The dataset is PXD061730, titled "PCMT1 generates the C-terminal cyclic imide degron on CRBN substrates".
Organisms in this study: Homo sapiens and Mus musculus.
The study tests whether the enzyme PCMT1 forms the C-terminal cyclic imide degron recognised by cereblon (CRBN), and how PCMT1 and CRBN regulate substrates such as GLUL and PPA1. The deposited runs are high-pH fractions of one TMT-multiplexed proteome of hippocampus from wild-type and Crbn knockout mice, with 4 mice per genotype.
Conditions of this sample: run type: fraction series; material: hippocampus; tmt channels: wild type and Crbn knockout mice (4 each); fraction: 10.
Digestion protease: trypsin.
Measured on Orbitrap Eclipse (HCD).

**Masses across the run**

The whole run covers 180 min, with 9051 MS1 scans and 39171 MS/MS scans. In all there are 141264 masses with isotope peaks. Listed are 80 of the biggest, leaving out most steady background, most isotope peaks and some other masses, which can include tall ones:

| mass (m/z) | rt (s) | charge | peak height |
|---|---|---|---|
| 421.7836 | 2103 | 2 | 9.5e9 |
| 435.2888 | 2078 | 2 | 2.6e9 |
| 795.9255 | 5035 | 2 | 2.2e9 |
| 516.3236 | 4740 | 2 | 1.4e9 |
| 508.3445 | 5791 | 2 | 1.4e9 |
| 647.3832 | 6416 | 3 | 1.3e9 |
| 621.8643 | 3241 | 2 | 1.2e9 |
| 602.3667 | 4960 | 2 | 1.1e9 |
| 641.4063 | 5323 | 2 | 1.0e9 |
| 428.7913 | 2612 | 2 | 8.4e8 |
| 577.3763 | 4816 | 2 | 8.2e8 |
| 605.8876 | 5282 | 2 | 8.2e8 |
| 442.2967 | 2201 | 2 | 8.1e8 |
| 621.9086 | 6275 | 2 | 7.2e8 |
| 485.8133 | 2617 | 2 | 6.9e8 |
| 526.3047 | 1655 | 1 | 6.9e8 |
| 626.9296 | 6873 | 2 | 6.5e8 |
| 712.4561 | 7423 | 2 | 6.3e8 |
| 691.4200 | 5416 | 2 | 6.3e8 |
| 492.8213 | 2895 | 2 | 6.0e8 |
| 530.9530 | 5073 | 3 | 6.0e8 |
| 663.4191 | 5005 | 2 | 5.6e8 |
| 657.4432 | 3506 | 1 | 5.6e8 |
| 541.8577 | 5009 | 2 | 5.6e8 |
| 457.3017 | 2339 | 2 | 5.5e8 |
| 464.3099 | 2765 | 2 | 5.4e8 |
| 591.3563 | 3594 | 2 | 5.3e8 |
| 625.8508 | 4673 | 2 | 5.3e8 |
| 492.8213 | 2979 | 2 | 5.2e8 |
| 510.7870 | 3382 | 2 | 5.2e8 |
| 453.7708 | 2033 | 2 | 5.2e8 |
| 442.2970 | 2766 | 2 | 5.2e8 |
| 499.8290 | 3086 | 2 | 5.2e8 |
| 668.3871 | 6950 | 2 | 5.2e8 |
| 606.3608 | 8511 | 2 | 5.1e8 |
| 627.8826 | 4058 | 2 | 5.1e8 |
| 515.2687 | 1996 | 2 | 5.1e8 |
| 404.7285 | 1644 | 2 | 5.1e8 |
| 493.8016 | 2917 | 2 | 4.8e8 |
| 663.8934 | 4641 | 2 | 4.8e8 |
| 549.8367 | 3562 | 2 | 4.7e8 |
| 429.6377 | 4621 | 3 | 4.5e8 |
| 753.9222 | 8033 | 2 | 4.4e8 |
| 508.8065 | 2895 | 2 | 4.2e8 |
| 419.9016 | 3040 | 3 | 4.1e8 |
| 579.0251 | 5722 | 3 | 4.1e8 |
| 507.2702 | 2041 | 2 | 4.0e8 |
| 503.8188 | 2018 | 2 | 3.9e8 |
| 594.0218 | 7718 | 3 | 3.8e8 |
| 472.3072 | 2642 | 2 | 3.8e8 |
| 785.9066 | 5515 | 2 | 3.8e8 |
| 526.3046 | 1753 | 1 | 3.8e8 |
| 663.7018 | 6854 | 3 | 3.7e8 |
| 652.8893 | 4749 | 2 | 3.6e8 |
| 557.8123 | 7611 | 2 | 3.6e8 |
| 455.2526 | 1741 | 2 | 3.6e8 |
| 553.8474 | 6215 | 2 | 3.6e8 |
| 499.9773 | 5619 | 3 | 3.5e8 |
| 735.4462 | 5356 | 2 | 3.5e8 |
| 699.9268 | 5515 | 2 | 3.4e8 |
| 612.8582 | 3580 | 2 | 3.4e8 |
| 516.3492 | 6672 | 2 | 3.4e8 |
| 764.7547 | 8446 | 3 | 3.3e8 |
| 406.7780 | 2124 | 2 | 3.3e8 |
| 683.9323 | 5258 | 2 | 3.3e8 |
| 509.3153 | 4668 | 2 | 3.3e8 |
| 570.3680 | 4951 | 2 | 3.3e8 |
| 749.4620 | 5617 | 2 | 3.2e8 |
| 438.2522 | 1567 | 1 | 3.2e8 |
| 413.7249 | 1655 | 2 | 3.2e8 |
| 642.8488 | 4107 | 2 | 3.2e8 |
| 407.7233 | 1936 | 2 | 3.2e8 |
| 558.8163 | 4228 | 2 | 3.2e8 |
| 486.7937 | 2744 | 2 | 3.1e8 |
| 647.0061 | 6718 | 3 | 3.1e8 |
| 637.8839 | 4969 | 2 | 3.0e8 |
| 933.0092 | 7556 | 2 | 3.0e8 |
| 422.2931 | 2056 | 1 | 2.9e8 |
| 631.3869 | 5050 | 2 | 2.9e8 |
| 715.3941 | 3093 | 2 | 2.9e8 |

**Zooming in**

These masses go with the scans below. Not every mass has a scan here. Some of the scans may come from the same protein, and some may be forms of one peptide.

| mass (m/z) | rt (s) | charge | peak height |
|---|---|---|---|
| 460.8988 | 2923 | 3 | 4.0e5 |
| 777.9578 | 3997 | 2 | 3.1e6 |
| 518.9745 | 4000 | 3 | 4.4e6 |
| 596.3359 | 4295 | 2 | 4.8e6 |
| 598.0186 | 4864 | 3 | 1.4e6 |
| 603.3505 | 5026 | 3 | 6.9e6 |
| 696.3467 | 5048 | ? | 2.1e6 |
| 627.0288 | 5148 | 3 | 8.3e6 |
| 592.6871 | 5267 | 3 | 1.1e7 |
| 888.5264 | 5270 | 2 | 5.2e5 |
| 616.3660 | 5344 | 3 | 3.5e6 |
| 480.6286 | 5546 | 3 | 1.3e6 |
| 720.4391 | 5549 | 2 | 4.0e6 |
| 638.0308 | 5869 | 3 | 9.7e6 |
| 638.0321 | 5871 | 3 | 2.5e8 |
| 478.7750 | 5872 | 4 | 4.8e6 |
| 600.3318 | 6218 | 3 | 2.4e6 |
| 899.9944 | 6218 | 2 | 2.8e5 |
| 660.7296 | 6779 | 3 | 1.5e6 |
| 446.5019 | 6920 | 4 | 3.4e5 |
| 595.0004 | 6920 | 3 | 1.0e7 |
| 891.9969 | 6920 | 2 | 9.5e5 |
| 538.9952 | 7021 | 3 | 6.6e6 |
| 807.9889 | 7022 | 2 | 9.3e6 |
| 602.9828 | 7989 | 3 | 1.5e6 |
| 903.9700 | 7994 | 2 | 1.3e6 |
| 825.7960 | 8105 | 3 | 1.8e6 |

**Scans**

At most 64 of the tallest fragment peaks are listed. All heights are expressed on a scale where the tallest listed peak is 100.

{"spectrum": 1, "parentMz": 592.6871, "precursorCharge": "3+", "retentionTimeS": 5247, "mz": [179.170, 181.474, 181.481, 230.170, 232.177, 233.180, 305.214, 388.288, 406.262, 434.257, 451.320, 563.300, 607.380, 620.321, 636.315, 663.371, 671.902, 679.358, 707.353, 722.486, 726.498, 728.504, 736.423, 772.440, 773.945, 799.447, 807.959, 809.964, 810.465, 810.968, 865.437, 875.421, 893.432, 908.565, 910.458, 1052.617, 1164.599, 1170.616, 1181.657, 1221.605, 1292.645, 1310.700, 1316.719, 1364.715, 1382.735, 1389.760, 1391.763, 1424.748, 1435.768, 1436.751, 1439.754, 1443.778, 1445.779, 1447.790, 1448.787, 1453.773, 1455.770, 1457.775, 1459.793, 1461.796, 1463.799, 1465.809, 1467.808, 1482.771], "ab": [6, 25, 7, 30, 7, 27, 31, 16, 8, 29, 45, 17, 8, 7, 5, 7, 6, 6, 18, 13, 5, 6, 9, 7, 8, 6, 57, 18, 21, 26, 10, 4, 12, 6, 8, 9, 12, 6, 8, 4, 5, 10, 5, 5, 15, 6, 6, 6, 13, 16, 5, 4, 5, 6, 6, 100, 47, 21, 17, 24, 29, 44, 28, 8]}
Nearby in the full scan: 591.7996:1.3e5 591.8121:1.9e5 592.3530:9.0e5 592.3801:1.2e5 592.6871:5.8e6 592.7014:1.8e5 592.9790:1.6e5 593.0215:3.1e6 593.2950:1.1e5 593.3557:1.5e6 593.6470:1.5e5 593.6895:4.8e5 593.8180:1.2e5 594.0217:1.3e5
Peak labels:
451.320  y1+
607.380  y5++
671.902  y6++
434.257  b1+
563.300  b2+
620.321  b3+
707.353  b4+
893.432  b5+
663.371  b6++
875.421  b5-H2O+
406.262  a1+
679.358  a4+
865.437  a5+
305.214  intact tag
Best match: (+304.21)-EEGSWK(+304.21)K(+304.21)
Assignment confidence: 99%
Source protein: Sodium/potassium-transporting ATPase subunit beta-1 (Atp1b1, P14094)

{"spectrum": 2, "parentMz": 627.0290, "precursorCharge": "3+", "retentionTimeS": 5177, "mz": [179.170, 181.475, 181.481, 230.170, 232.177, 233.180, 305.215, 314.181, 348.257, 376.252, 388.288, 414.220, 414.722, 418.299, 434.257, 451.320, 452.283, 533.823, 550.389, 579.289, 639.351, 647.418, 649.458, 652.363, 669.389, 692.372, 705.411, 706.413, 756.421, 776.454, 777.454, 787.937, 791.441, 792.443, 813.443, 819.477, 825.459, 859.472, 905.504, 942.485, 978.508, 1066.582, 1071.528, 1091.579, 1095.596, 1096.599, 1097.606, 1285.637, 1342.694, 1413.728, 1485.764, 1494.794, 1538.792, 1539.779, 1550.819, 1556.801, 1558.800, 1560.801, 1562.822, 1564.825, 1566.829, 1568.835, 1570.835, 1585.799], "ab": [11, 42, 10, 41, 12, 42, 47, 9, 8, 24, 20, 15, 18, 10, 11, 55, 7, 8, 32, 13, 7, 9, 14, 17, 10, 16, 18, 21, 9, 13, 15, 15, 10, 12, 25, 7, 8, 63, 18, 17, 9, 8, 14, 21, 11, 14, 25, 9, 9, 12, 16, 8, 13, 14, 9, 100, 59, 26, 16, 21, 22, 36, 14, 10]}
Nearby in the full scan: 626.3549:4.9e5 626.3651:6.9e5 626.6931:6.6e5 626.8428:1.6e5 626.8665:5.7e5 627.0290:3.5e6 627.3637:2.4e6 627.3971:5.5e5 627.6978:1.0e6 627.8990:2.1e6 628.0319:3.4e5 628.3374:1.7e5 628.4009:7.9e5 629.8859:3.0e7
Peak labels:
451.320  y1+
669.389  y2+
756.421  y3+
813.443  y4+
942.485  y5+
1071.528  y6+
376.252  b1+
533.823  b4++
652.363  y2-NH3+
348.257  a1+
305.215  intact tag
Best match: (+304.21)-AK(+304.21)EEGSW(+31.99)K(+304.21)
Assignment confidence: 40%
Source protein: Sodium/potassium-transporting ATPase subunit beta-1 (Atp1b1, P14094), if the peptide is right

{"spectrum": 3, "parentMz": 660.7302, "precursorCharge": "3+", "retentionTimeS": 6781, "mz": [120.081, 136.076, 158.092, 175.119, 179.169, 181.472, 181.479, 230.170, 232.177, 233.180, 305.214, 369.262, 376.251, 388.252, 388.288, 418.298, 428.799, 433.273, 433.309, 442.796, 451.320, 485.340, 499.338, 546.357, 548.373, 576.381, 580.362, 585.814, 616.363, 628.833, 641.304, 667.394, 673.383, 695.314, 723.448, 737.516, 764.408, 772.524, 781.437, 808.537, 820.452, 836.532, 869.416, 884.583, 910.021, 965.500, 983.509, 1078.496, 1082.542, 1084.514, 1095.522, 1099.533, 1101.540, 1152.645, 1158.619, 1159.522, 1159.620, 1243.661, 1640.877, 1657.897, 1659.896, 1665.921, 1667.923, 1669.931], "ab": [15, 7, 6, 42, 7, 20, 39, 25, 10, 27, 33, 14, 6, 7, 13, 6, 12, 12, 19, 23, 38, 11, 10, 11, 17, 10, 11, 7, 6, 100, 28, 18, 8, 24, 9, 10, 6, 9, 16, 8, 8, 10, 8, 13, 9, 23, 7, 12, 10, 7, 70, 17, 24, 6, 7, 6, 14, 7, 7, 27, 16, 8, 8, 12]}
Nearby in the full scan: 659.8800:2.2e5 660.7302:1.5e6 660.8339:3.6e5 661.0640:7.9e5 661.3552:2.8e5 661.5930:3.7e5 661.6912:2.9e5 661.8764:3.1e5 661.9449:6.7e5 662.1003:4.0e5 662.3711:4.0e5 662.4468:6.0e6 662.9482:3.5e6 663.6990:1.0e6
Peak labels:
451.320  y1+
580.362  y2+
667.394  y3+
781.437  y4+
983.509  y5+
1243.661  y7+
737.516  b1+
369.262  b1++
884.583  b2+
442.796  b2++
499.338  b3++
433.309  y1-H2O+
764.408  y4-NH3+
965.500  y5-H2O+
120.081  imm. F
305.214  intact tag
Best match: (+304.21)-K(+304.21)FIW(+15.99)NSEK(+304.21)
Assignment confidence: 90%
Source protein: Sodium/potassium-transporting ATPase subunit beta-1 (Atp1b1, P14094)

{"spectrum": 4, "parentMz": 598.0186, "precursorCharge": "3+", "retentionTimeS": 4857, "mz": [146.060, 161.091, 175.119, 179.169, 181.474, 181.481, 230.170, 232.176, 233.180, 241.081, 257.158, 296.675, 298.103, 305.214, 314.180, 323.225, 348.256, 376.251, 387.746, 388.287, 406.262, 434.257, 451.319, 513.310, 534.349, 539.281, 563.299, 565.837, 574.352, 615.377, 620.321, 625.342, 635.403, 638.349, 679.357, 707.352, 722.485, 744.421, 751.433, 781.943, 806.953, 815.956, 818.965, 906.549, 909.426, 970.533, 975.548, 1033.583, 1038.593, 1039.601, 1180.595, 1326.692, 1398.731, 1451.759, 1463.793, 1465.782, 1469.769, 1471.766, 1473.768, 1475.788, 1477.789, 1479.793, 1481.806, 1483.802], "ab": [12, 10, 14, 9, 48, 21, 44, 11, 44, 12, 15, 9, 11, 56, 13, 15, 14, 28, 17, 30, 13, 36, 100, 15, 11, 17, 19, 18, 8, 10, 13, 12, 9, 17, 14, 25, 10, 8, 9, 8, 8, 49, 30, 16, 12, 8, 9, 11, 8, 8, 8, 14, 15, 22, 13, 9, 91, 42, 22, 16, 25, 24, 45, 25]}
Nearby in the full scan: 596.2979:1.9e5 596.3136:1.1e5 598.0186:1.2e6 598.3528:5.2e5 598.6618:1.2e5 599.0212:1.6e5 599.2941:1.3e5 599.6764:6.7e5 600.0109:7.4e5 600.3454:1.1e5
Against scan 1, the neutral mass is about 15.99 Da heavier. The peaks in common include that scan's b1+, b2+, b3+, b4+ and y1+. Shifted by that mass, divided by the ion's charge: that scan's b5+ to 909.426, y5++ to 615.377.
Peak labels:
451.319  y1+
615.377  y5++
434.257  b1+
563.299  b2+
620.321  b3+
707.352  b4+
909.426  b5+
406.262  a1+
679.357  a4+
305.214  intact tag
Best match: (+304.21)-EEGSW(+15.99)K(+304.21)K(+304.21)
Assignment confidence: 90%
Source protein: Sodium/potassium-transporting ATPase subunit beta-1 (Atp1b1, P14094)

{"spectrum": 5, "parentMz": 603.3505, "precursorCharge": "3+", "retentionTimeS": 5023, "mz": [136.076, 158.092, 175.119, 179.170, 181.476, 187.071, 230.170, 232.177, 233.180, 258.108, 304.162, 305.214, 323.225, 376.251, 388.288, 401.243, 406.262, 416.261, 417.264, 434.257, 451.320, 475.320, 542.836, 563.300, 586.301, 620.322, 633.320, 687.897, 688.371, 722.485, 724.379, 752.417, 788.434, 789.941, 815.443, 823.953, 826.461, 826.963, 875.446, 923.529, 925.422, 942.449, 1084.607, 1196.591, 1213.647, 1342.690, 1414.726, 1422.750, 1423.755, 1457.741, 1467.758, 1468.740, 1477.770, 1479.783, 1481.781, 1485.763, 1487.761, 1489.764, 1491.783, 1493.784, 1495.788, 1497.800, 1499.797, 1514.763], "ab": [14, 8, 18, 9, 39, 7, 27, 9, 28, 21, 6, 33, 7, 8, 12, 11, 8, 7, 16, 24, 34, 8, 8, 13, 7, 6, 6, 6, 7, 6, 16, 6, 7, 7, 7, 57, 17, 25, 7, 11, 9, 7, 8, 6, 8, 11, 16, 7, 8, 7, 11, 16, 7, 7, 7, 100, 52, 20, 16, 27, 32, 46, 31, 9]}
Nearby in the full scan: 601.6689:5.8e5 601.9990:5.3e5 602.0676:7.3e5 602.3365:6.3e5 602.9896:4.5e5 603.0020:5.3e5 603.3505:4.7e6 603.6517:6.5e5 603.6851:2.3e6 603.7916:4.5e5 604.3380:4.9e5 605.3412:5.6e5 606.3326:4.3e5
Peak labels:
451.320  y1+
687.897  y6++
434.257  b1+
563.300  b2+
620.322  b3+
925.422  b5+
542.836  y3-NH3++
406.262  a1+
305.214  intact tag
Best match: (+304.21)-EEGSW(+31.99)K(+304.21)K(+304.21)
Assignment confidence: 40%
Source protein: Sodium/potassium-transporting ATPase subunit beta-1 (Atp1b1, P14094), if the peptide is right

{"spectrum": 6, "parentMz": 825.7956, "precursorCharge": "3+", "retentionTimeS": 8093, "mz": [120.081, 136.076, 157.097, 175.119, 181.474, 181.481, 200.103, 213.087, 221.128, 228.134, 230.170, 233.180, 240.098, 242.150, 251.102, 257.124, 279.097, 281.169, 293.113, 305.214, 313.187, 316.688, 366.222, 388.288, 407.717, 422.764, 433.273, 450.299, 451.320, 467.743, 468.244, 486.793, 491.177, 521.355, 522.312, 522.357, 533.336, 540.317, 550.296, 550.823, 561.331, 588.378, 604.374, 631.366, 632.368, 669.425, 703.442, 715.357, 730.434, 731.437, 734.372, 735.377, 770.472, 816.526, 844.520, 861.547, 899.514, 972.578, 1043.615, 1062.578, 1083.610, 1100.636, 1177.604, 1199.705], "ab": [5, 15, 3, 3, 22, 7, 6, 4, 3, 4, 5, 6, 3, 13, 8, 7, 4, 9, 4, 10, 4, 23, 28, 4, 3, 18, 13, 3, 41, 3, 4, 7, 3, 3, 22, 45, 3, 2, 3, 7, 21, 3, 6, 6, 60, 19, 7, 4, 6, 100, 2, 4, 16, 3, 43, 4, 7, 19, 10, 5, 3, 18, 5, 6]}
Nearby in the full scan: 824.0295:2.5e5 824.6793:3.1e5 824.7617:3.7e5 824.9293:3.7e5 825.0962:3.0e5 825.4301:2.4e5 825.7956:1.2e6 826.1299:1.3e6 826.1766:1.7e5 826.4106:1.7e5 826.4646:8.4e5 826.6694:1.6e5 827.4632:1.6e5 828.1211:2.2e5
Peak labels:
451.320  y1+
522.357  y2+
669.425  y3+
770.472  y4+
899.514  y5+
1062.578  y6+
1177.604  y7+
433.273  b1+
561.331  b2+
632.368  b3+
731.437  b4+
844.520  b5+
972.578  b6+
1043.615  b7+
1100.636  b8+
1199.705  b9+
1083.610  b8-NH3+
533.336  a2+
604.374  a3+
703.442  a4+
816.526  a5+
157.097  int(GV)
200.103  int(QA)
228.134  int(AGV)
242.150  int(LQ)
251.102  int(DY-CO)
257.124  int(QAG)
279.097  int(DY)
293.113  int(YE)
313.187  int(LQA)
120.081  imm. F
136.076  imm. Y
305.214  intact tag
Best match: (+304.21)-QQAVLQAGVVDYETFAK(+304.21)
Assignment confidence: 99%
Source protein: Nesprin-1 (Syne1, Q6ZWR6)

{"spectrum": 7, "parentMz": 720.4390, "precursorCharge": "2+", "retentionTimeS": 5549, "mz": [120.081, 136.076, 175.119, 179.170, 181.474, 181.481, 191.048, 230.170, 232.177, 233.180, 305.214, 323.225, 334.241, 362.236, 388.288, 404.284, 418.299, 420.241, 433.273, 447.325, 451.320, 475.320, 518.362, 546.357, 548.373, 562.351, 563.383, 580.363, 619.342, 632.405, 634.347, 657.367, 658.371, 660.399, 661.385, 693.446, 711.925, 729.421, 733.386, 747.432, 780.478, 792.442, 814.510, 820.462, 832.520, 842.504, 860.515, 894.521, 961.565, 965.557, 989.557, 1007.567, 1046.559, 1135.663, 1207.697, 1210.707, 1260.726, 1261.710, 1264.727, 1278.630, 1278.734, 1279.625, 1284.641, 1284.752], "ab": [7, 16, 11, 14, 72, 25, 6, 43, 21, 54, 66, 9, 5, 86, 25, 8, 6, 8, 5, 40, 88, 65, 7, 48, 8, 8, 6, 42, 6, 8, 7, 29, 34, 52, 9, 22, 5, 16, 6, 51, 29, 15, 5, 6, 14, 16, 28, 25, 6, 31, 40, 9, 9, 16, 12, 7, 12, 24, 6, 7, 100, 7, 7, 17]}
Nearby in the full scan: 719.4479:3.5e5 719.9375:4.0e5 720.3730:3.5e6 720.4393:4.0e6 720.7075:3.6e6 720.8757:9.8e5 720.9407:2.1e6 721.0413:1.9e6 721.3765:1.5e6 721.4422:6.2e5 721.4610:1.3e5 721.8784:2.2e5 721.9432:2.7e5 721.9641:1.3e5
Peak labels:
451.320  y1+
580.363  y2+
693.446  y3+
780.478  y4+
894.521  y5+
965.557  y6+
362.236  b1+
475.320  b2+
546.357  b3+
660.399  b4+
747.432  b5+
860.515  b6+
989.557  b7+
562.351  y2-H2O+
729.421  b5-H2O+
842.504  b6-H2O+
334.241  a1+
447.325  a2+
518.362  a3+
632.405  a4+
832.520  a6+
961.565  a7+
711.925  prec-NH3++
305.214  intact tag
Best match: (+304.21)-GIANSLEK(+304.21)
Assignment confidence: 99%
Source protein: Nesprin-1 (Syne1, Q6ZWR6)

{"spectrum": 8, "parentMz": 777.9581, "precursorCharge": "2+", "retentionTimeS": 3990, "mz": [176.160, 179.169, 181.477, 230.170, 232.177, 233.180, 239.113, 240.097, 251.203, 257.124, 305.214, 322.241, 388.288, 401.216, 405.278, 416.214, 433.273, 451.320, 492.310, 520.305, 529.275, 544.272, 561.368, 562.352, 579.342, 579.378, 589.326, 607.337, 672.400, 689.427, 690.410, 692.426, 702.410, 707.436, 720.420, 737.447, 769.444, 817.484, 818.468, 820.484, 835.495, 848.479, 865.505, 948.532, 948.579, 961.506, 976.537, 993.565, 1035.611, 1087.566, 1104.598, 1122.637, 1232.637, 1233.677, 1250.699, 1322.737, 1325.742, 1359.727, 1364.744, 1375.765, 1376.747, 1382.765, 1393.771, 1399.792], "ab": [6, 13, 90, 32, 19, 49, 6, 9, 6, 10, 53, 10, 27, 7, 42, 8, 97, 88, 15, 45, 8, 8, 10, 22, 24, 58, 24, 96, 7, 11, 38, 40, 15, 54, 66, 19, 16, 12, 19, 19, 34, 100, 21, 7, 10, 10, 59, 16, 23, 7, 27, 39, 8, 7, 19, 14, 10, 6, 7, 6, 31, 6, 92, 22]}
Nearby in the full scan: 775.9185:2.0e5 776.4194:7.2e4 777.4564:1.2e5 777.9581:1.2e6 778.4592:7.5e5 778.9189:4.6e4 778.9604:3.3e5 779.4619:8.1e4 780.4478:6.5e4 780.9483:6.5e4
Peak labels:
451.320  y1+
579.378  y2+
707.436  y3+
835.495  y4+
948.579  y5+
1035.611  y6+
1122.637  y7+
433.273  b1+
520.305  b2+
607.337  b3+
720.420  b4+
848.479  b5+
976.537  b6+
1104.598  b7+
561.368  y2-H2O+
562.352  y2-NH3+
689.427  y3-H2O+
690.410  y3-NH3+
817.484  y4-H2O+
818.468  y4-NH3+
589.326  b3-H2O+
702.410  b4-H2O+
1087.566  b7-NH3+
405.278  a1+
492.310  a2+
579.342  a3+
692.426  a4+
820.484  a5+
769.444  prec-NH3++
257.124  int(QQ)
416.214  int(SSLQ)
305.214  intact tag
Best match: (+304.21)-QSSLQQQK(+304.21)
Assignment confidence: 99%
Source protein: Nesprin-1 (Syne1, Q6ZWR6)

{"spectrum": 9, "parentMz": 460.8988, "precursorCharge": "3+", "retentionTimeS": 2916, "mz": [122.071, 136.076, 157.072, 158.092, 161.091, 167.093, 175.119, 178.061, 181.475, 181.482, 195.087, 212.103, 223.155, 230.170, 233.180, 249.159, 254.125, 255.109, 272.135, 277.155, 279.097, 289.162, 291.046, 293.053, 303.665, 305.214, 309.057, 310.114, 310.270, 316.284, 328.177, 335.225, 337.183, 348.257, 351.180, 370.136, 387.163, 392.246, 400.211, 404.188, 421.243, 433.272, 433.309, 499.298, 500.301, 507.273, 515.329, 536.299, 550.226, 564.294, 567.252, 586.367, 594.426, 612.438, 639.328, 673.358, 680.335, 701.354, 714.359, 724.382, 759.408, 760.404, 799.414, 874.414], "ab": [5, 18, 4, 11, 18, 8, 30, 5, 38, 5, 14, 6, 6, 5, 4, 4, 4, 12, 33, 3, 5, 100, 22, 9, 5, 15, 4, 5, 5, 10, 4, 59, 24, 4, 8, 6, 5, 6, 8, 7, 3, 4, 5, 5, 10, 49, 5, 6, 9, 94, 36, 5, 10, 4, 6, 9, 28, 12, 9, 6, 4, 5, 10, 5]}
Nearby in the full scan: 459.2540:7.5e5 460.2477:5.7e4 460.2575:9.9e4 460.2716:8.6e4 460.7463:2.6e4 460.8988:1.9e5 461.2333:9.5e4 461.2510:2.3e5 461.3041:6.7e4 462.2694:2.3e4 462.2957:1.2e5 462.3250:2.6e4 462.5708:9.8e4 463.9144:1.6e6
Peak labels:
175.119  y1+
289.162  y2+
404.188  y3+
567.252  y4+
680.335  y5+
874.414  y7+
392.246  b1+
507.273  b2+
564.294  b3+
701.354  b4+
351.180  b4++
158.092  y1-NH3+
272.135  y2-NH3+
387.163  y3-NH3+
550.226  y4-NH3+
536.299  a3+
673.358  a4+
167.093  int(GH-CO)
195.087  int(GH)
249.159  int(IY-CO)
277.155  int(IY)
279.097  int(YD)
310.114  int(N(+0.98)GH)
136.076  imm. Y
305.214  intact tag
Best match: (+304.21)-SN(+0.98)GHIYDNR
Assignment confidence: 99%
Source protein: UDP-N-acetylglucosamine--peptide N-acetylglucosaminyltransferase 110 kDa subunit (Ogt, Q8CGY8)

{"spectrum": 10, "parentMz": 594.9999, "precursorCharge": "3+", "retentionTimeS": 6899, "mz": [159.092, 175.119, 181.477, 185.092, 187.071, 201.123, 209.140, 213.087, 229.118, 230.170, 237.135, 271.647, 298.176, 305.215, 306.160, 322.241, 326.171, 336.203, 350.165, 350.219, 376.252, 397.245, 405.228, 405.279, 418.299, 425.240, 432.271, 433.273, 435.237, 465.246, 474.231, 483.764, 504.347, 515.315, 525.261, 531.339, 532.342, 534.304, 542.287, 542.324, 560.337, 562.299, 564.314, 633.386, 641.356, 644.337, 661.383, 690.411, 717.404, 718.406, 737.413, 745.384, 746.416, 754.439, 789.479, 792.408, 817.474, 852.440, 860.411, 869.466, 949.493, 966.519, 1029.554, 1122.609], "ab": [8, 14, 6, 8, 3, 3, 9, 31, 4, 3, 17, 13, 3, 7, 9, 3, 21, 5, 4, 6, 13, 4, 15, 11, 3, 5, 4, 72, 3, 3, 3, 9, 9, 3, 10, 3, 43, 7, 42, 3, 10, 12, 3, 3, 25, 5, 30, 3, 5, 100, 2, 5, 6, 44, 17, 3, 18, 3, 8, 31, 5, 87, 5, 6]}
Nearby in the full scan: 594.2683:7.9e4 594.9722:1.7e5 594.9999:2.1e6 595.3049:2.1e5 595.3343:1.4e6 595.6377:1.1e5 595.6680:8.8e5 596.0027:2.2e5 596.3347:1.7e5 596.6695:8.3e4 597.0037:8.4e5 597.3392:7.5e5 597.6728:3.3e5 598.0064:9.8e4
Peak labels:
175.119  y1+
306.160  y2+
405.228  y3+
542.287  y4+
271.647  y4++
641.356  y5+
754.439  y6+
869.466  y7+
435.237  y7++
966.519  y8+
483.764  y8++
1122.609  y10+
433.273  b1+
532.342  b2+
661.383  b3+
718.406  b4+
817.474  b5+
1029.554  b7+
525.261  y4-NH3+
737.413  y6-NH3+
852.440  y7-NH3+
949.493  y8-NH3+
515.315  b2-NH3+
405.279  a1+
504.347  a2+
633.386  a3+
690.411  a4+
789.479  a5+
185.092  int(PD-CO)
187.071  int(EG)
201.123  int(VE-CO)
209.140  int(VH-CO)
213.087  int(PD)
229.118  int(VE)
237.135  int(VH)
326.171  int(PDL)
336.203  int(VHV)
350.219  int(LVH)
425.240  int(VPDL)
465.246  int(DLVH)
562.299  int(PDLVH)
305.215  intact tag
Best match: (+304.21)-QVEGVPDLVHVMR
Assignment confidence: 99%
Source protein: Protein phosphatase 1A (Ppm1a, P49443)

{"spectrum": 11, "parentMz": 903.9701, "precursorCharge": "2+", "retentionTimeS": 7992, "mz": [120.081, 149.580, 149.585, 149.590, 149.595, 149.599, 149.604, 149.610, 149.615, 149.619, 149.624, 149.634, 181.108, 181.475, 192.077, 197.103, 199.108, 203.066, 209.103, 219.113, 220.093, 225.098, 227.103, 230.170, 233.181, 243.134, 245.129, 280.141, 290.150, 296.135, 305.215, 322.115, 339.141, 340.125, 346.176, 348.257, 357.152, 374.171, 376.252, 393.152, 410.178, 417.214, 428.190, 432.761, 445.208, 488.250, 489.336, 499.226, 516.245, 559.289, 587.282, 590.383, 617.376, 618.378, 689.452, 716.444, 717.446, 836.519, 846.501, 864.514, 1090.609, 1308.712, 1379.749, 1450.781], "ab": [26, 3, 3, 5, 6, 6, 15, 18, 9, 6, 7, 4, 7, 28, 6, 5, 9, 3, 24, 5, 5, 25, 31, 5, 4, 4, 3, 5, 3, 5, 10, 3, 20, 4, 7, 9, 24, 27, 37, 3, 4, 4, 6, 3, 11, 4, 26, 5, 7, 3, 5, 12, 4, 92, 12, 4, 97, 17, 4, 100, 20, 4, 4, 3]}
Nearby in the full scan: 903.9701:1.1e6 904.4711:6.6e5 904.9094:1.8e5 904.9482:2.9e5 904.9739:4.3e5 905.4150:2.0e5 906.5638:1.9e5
Peak labels:
220.093  y2+
357.152  y3+
428.190  y4+
499.226  y5+
376.252  b1+
489.336  b2+
618.378  b3+
717.446  b4+
864.514  b5+
1090.609  b7+
1308.712  b9+
1379.749  b10+
1450.781  b11+
203.066  y2-NH3+
339.141  y3-H2O+
340.125  y3-NH3+
410.178  y4-H2O+
846.501  b5-H2O+
348.257  a1+
590.383  a3+
689.452  a4+
836.519  a5+
181.108  int(AH-CO)
197.103  int(HS-CO)
199.108  int(PE-CO)
209.103  int(AH)
219.113  int(FA)
225.098  int(HS)
227.103  int(PE)
243.134  int(LE)
245.129  int(FP)
280.141  int(AAH)
290.150  int(FAA)
296.135  int(AHS)
374.171  int(FPE)
445.208  int(PEFA)
516.245  int(PEFAA)
587.282  int(PEFAAA)
120.081  imm. F
305.215  intact tag
Best match: (+304.21)-ALEVFPEFAAAHSN
Assignment confidence: 99%
Source protein: UDP-N-acetylglucosamine--peptide N-acetylglucosaminyltransferase 110 kDa subunit (Ogt, Q8CGY8)

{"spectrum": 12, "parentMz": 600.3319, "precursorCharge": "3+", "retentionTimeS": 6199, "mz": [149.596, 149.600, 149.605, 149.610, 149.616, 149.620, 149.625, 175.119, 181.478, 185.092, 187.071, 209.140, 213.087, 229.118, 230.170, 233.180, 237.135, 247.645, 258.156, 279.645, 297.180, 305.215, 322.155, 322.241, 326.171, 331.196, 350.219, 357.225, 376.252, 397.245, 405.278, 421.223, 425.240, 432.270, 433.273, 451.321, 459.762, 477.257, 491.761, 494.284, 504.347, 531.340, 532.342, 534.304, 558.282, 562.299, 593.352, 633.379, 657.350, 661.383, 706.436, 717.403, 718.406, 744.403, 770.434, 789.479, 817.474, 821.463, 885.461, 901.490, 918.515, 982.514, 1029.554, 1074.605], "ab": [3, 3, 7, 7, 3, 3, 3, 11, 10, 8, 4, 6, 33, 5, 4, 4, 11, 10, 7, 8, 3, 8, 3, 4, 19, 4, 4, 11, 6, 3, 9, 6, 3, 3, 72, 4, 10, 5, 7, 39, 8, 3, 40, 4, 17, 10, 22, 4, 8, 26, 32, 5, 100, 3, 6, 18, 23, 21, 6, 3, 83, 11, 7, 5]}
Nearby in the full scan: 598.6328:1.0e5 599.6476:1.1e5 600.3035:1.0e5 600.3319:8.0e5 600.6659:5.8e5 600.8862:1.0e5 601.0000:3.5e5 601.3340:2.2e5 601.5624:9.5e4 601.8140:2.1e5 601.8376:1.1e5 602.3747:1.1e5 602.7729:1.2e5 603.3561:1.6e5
Against scan 10, this peptide measures about 16.00 Da heavier. Shared peaks include that scan's b1+, b2+, b3+, b4+, b5+, b7+ and y1+. Shifted by that mass, divided by the ion's charge: scan 10's y2+ to 322.155, y3+ to 421.223, y4+ to 558.282, y4++ to 279.645, y5+ to 657.350.
Peak labels:
175.119  y1+
322.155  y2+
421.223  y3+
558.282  y4+
279.645  y4++
657.350  y5+
770.434  y6+
885.461  y7+
982.514  y8+
491.761  y8++
433.273  b1+
532.342  b2+
661.383  b3+
718.406  b4+
817.474  b5+
1029.554  b7+
258.156  y2-CH4SO+
357.225  y3-CH4SO+
494.284  y4-CH4SO+
247.645  y4-CH4SO++
593.352  y5-CH4SO+
706.436  y6-CH4SO+
821.463  y7-CH4SO+
918.515  y8-CH4SO+
459.762  y8-CH4SO++
1074.605  y10-CH4SO+
405.278  a1+
504.347  a2+
789.479  a5+
185.092  int(PD-CO)
187.071  int(EG)
209.140  int(VH-CO)
213.087  int(PD)
229.118  int(VE)
237.135  int(VH)
326.171  int(PDL)
350.219  int(LVH)
425.240  int(VPDL)
562.299  int(PDLVH)
305.215  intact tag
Best match: (+304.21)-QVEGVPDLVHVM(+15.99)R
Assignment confidence: 99%
Source protein: Protein phosphatase 1A (Ppm1a, P49443)

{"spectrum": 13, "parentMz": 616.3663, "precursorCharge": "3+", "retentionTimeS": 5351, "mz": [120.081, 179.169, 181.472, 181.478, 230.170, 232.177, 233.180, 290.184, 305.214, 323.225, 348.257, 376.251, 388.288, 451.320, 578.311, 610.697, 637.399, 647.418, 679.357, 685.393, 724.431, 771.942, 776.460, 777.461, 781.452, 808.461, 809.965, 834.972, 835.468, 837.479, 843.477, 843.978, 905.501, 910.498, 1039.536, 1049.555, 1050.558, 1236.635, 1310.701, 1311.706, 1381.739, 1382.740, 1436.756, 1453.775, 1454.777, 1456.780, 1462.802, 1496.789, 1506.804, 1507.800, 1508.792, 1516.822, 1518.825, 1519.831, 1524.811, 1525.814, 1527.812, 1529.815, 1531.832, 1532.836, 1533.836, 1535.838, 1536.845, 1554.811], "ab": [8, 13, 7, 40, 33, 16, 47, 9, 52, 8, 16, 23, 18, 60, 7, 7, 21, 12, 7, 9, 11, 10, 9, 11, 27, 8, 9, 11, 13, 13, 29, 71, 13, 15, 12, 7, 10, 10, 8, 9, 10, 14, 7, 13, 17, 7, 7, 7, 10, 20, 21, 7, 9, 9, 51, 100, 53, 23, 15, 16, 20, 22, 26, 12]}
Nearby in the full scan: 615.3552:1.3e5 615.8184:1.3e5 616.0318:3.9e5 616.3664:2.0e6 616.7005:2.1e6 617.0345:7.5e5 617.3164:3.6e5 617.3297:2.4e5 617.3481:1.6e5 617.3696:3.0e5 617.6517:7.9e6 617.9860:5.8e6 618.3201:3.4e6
Peak labels:
451.320  y1+
637.399  y2+
724.431  y3+
781.452  y4+
910.498  y5+
1039.536  y6+
376.251  b1+
348.257  a1+
305.214  intact tag
Best match: (+304.21)-AK(+304.21)EEGSWK(+304.21)
Assignment confidence: 99%
Source protein: Sodium/potassium-transporting ATPase subunit beta-1 (Atp1b1, P14094)

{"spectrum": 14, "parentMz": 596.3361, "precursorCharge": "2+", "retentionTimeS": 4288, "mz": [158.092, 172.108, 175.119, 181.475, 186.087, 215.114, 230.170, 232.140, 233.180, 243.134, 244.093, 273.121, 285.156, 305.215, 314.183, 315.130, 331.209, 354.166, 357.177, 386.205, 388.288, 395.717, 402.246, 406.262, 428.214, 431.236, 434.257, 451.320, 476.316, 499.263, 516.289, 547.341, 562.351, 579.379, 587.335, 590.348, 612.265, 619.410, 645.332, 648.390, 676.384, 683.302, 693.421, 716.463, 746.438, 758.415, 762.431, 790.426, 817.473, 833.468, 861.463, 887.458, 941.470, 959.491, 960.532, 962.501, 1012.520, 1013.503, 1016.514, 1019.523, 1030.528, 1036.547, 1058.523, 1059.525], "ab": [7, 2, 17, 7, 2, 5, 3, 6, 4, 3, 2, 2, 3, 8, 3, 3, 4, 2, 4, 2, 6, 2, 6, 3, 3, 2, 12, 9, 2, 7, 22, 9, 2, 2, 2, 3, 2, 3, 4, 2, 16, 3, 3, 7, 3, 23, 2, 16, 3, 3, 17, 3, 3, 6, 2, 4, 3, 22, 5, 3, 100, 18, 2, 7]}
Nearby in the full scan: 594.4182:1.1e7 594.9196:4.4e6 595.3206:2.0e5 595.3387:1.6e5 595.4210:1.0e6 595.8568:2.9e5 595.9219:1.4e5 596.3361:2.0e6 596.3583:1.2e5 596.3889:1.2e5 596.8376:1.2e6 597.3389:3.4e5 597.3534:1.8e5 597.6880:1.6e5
Peak labels:
175.119  y1+
232.140  y2+
331.209  y3+
402.246  y4+
516.289  y5+
645.332  y6+
758.415  y7+
434.257  b1+
547.341  b2+
676.384  b3+
790.426  b4+
861.463  b5+
960.532  b6+
158.092  y1-NH3+
215.114  y2-NH3+
314.183  y3-NH3+
499.263  y5-NH3+
406.262  a1+
648.390  a3+
762.431  a4+
833.468  a5+
587.335  prec-H2O++
285.156  int(NAV)
315.130  int(ENA)
357.177  int(LEN)
428.214  int(LENA)
305.215  intact tag
Best match: (+304.21)-ELENAVGR
Assignment confidence: 99%
Source protein: Nesprin-1 (Syne1, Q6ZWR6)

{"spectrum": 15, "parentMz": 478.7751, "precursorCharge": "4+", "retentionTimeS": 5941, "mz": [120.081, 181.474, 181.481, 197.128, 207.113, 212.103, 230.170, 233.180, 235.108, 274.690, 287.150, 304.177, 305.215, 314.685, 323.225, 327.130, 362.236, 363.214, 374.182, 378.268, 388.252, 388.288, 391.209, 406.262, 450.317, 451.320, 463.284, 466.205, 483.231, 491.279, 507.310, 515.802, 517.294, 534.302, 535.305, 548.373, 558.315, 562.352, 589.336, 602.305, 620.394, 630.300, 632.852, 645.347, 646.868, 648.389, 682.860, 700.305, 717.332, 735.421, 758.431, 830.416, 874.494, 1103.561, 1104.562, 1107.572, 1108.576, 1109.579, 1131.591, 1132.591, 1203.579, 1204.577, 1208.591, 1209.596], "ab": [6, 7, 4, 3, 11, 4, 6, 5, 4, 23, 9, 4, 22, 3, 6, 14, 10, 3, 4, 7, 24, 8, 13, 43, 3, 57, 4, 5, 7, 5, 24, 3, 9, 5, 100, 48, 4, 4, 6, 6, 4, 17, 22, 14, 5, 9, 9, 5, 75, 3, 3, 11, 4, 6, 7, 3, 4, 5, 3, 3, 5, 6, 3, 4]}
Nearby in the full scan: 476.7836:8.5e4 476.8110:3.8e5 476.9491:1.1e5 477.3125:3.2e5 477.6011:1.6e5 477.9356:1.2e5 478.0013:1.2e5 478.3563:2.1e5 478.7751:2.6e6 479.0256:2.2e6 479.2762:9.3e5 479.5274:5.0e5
Peak labels:
451.320  y1+
548.373  y2+
274.690  y2++
874.494  y5+
515.802  y6++
589.336  y7++
632.852  y8++
406.262  b1+
535.305  b2+
648.389  b3+
735.421  b4+
682.860  b9++
517.294  b2-H2O+
378.268  a1+
507.310  a2+
620.394  a3+
207.113  int(SF-CO)
212.103  int(PN)
235.108  int(SF)
304.177  int(FR)
327.130  int(PND)
391.209  int(SFR)
483.231  int(RPND)
120.081  imm. F
305.215  intact tag
Best match: (+304.21)-TEISFRPNDPK(+304.21)
Assignment confidence: 99%
Source protein: Sodium/potassium-transporting ATPase subunit beta-1 (Atp1b1, P14094)

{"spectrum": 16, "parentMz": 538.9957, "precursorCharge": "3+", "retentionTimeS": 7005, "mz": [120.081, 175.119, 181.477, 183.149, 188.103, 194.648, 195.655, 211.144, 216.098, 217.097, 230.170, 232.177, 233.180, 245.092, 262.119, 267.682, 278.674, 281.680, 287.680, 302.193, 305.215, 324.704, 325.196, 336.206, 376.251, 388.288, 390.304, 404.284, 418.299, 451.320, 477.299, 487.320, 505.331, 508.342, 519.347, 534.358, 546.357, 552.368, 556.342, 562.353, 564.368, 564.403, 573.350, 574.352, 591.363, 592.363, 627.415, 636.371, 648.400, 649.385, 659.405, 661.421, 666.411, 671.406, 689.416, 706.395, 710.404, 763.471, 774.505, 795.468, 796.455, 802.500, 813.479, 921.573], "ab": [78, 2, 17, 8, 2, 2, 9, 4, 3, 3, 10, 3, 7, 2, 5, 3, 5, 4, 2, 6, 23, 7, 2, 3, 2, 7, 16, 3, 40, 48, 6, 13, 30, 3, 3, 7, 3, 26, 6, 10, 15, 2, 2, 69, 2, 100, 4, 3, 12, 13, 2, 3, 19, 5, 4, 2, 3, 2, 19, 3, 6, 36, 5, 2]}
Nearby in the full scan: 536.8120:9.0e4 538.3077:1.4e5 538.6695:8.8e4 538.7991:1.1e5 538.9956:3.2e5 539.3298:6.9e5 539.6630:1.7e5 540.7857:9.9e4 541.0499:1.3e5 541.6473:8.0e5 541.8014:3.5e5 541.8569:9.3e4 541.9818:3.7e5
Peak labels:
451.320  y1+
552.368  y2+
666.411  y3+
813.479  y4+
418.299  b1+
505.331  b2+
592.363  b3+
689.416  b4+
802.500  b5+
534.358  y2-H2O+
267.682  y2-H2O++
648.400  y3-H2O+
649.385  y3-NH3+
324.704  y3-H2O++
325.196  y3-NH3++
795.468  y4-H2O+
796.455  y4-NH3+
487.320  b2-H2O+
574.352  b3-H2O+
671.406  b4-H2O+
390.304  a1+
564.368  a3+
661.421  a4+
774.505  a5+
183.149  int(PL-CO)
188.103  int(NT-CO)
211.144  int(PL)
216.098  int(NT)
262.119  int(FN)
120.081  imm. F
305.215  intact tag
Best match: (+304.21)-ISSPLFNTK(+304.21)
Assignment confidence: 99%
Source protein: UDP-N-acetylglucosamine--peptide N-acetylglucosaminyltransferase 110 kDa subunit (Ogt, Q8CGY8)

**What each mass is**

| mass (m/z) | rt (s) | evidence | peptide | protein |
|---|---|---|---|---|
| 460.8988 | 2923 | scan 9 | (+304.21)-SN(+0.98)GHIYDNR | Ogt |
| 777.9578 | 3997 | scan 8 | (+304.21)-QSSLQQQK(+304.21) | Syne1 |
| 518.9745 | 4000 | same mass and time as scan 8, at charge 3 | (+304.21)-QSSLQQQK(+304.21) | Syne1 |
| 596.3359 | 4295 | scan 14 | (+304.21)-ELENAVGR | Syne1 |
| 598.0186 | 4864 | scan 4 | (+304.21)-EEGSW(+15.99)K(+304.21)K(+304.21) | Atp1b1 |
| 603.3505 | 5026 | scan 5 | (+304.21)-EEGSW(+31.99)K(+304.21)K(+304.21) (only a guess) | Atp1b1, if the peptide is right |
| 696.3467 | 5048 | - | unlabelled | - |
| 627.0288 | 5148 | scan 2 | (+304.21)-AK(+304.21)EEGSW(+31.99)K(+304.21) (only a guess) | Atp1b1, if the peptide is right |
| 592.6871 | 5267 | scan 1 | (+304.21)-EEGSWK(+304.21)K(+304.21) | Atp1b1 |
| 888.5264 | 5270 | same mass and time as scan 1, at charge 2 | (+304.21)-EEGSWK(+304.21)K(+304.21) | Atp1b1 |
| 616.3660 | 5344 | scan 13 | (+304.21)-AK(+304.21)EEGSWK(+304.21) | Atp1b1 |
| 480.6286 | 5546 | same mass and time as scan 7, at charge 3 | (+304.21)-GIANSLEK(+304.21) | Syne1 |
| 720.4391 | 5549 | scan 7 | (+304.21)-GIANSLEK(+304.21) | Syne1 |
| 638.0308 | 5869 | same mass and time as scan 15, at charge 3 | (+304.21)-TEISFRPNDPK(+304.21) | Atp1b1 |
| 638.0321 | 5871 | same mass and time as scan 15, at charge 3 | (+304.21)-TEISFRPNDPK(+304.21) | Atp1b1 |
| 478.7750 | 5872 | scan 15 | (+304.21)-TEISFRPNDPK(+304.21) | Atp1b1 |
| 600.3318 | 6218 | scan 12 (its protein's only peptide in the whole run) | (+304.21)-QVEGVPDLVHVM(+15.99)R | Ppm1a (rests on one peptide) |
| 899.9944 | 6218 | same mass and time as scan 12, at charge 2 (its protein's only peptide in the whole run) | (+304.21)-QVEGVPDLVHVM(+15.99)R | Ppm1a (rests on one peptide) |
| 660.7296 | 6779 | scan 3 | (+304.21)-K(+304.21)FIW(+15.99)NSEK(+304.21) | Atp1b1 |
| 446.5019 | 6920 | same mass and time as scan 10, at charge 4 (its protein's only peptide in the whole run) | (+304.21)-QVEGVPDLVHVMR | Ppm1a (rests on one peptide) |
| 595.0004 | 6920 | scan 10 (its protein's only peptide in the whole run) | (+304.21)-QVEGVPDLVHVMR | Ppm1a (rests on one peptide) |
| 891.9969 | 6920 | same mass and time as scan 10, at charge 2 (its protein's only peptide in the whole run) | (+304.21)-QVEGVPDLVHVMR | Ppm1a (rests on one peptide) |
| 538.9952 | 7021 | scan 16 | (+304.21)-ISSPLFNTK(+304.21) | Ogt |
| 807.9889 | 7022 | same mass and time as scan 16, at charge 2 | (+304.21)-ISSPLFNTK(+304.21) | Ogt |
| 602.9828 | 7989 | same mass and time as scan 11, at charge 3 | (+304.21)-ALEVFPEFAAAHSN | Ogt |
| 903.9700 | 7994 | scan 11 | (+304.21)-ALEVFPEFAAAHSN | Ogt |
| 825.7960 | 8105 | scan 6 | (+304.21)-QQAVLQAGVVDYETFAK(+304.21) | Syne1 |

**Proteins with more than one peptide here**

- Scans 1, 3, 4, 13 and 15: 4 peptides of Sodium/potassium-transporting ATPase subunit beta-1 (Atp1b1, P14094). These scans cover residues 6-21 and 86-96 of its 304 residues. Scans 2 and 5 may belong here too.
- Scans 6, 7, 8 and 14: 4 peptides of Nesprin-1 (Syne1, Q6ZWR6). These scans cover residues 6237-6244, 7346-7362, 7684-7691 and 7719-7726 of its 8799 residues.
- Scans 9, 11 and 16: 3 peptides of UDP-N-acetylglucosamine--peptide N-acetylglucosaminyltransferase 110 kDa subunit (Ogt, Q8CGY8). These scans cover residues 353-366, 725-733 and 1002-1010 of its 1046 residues.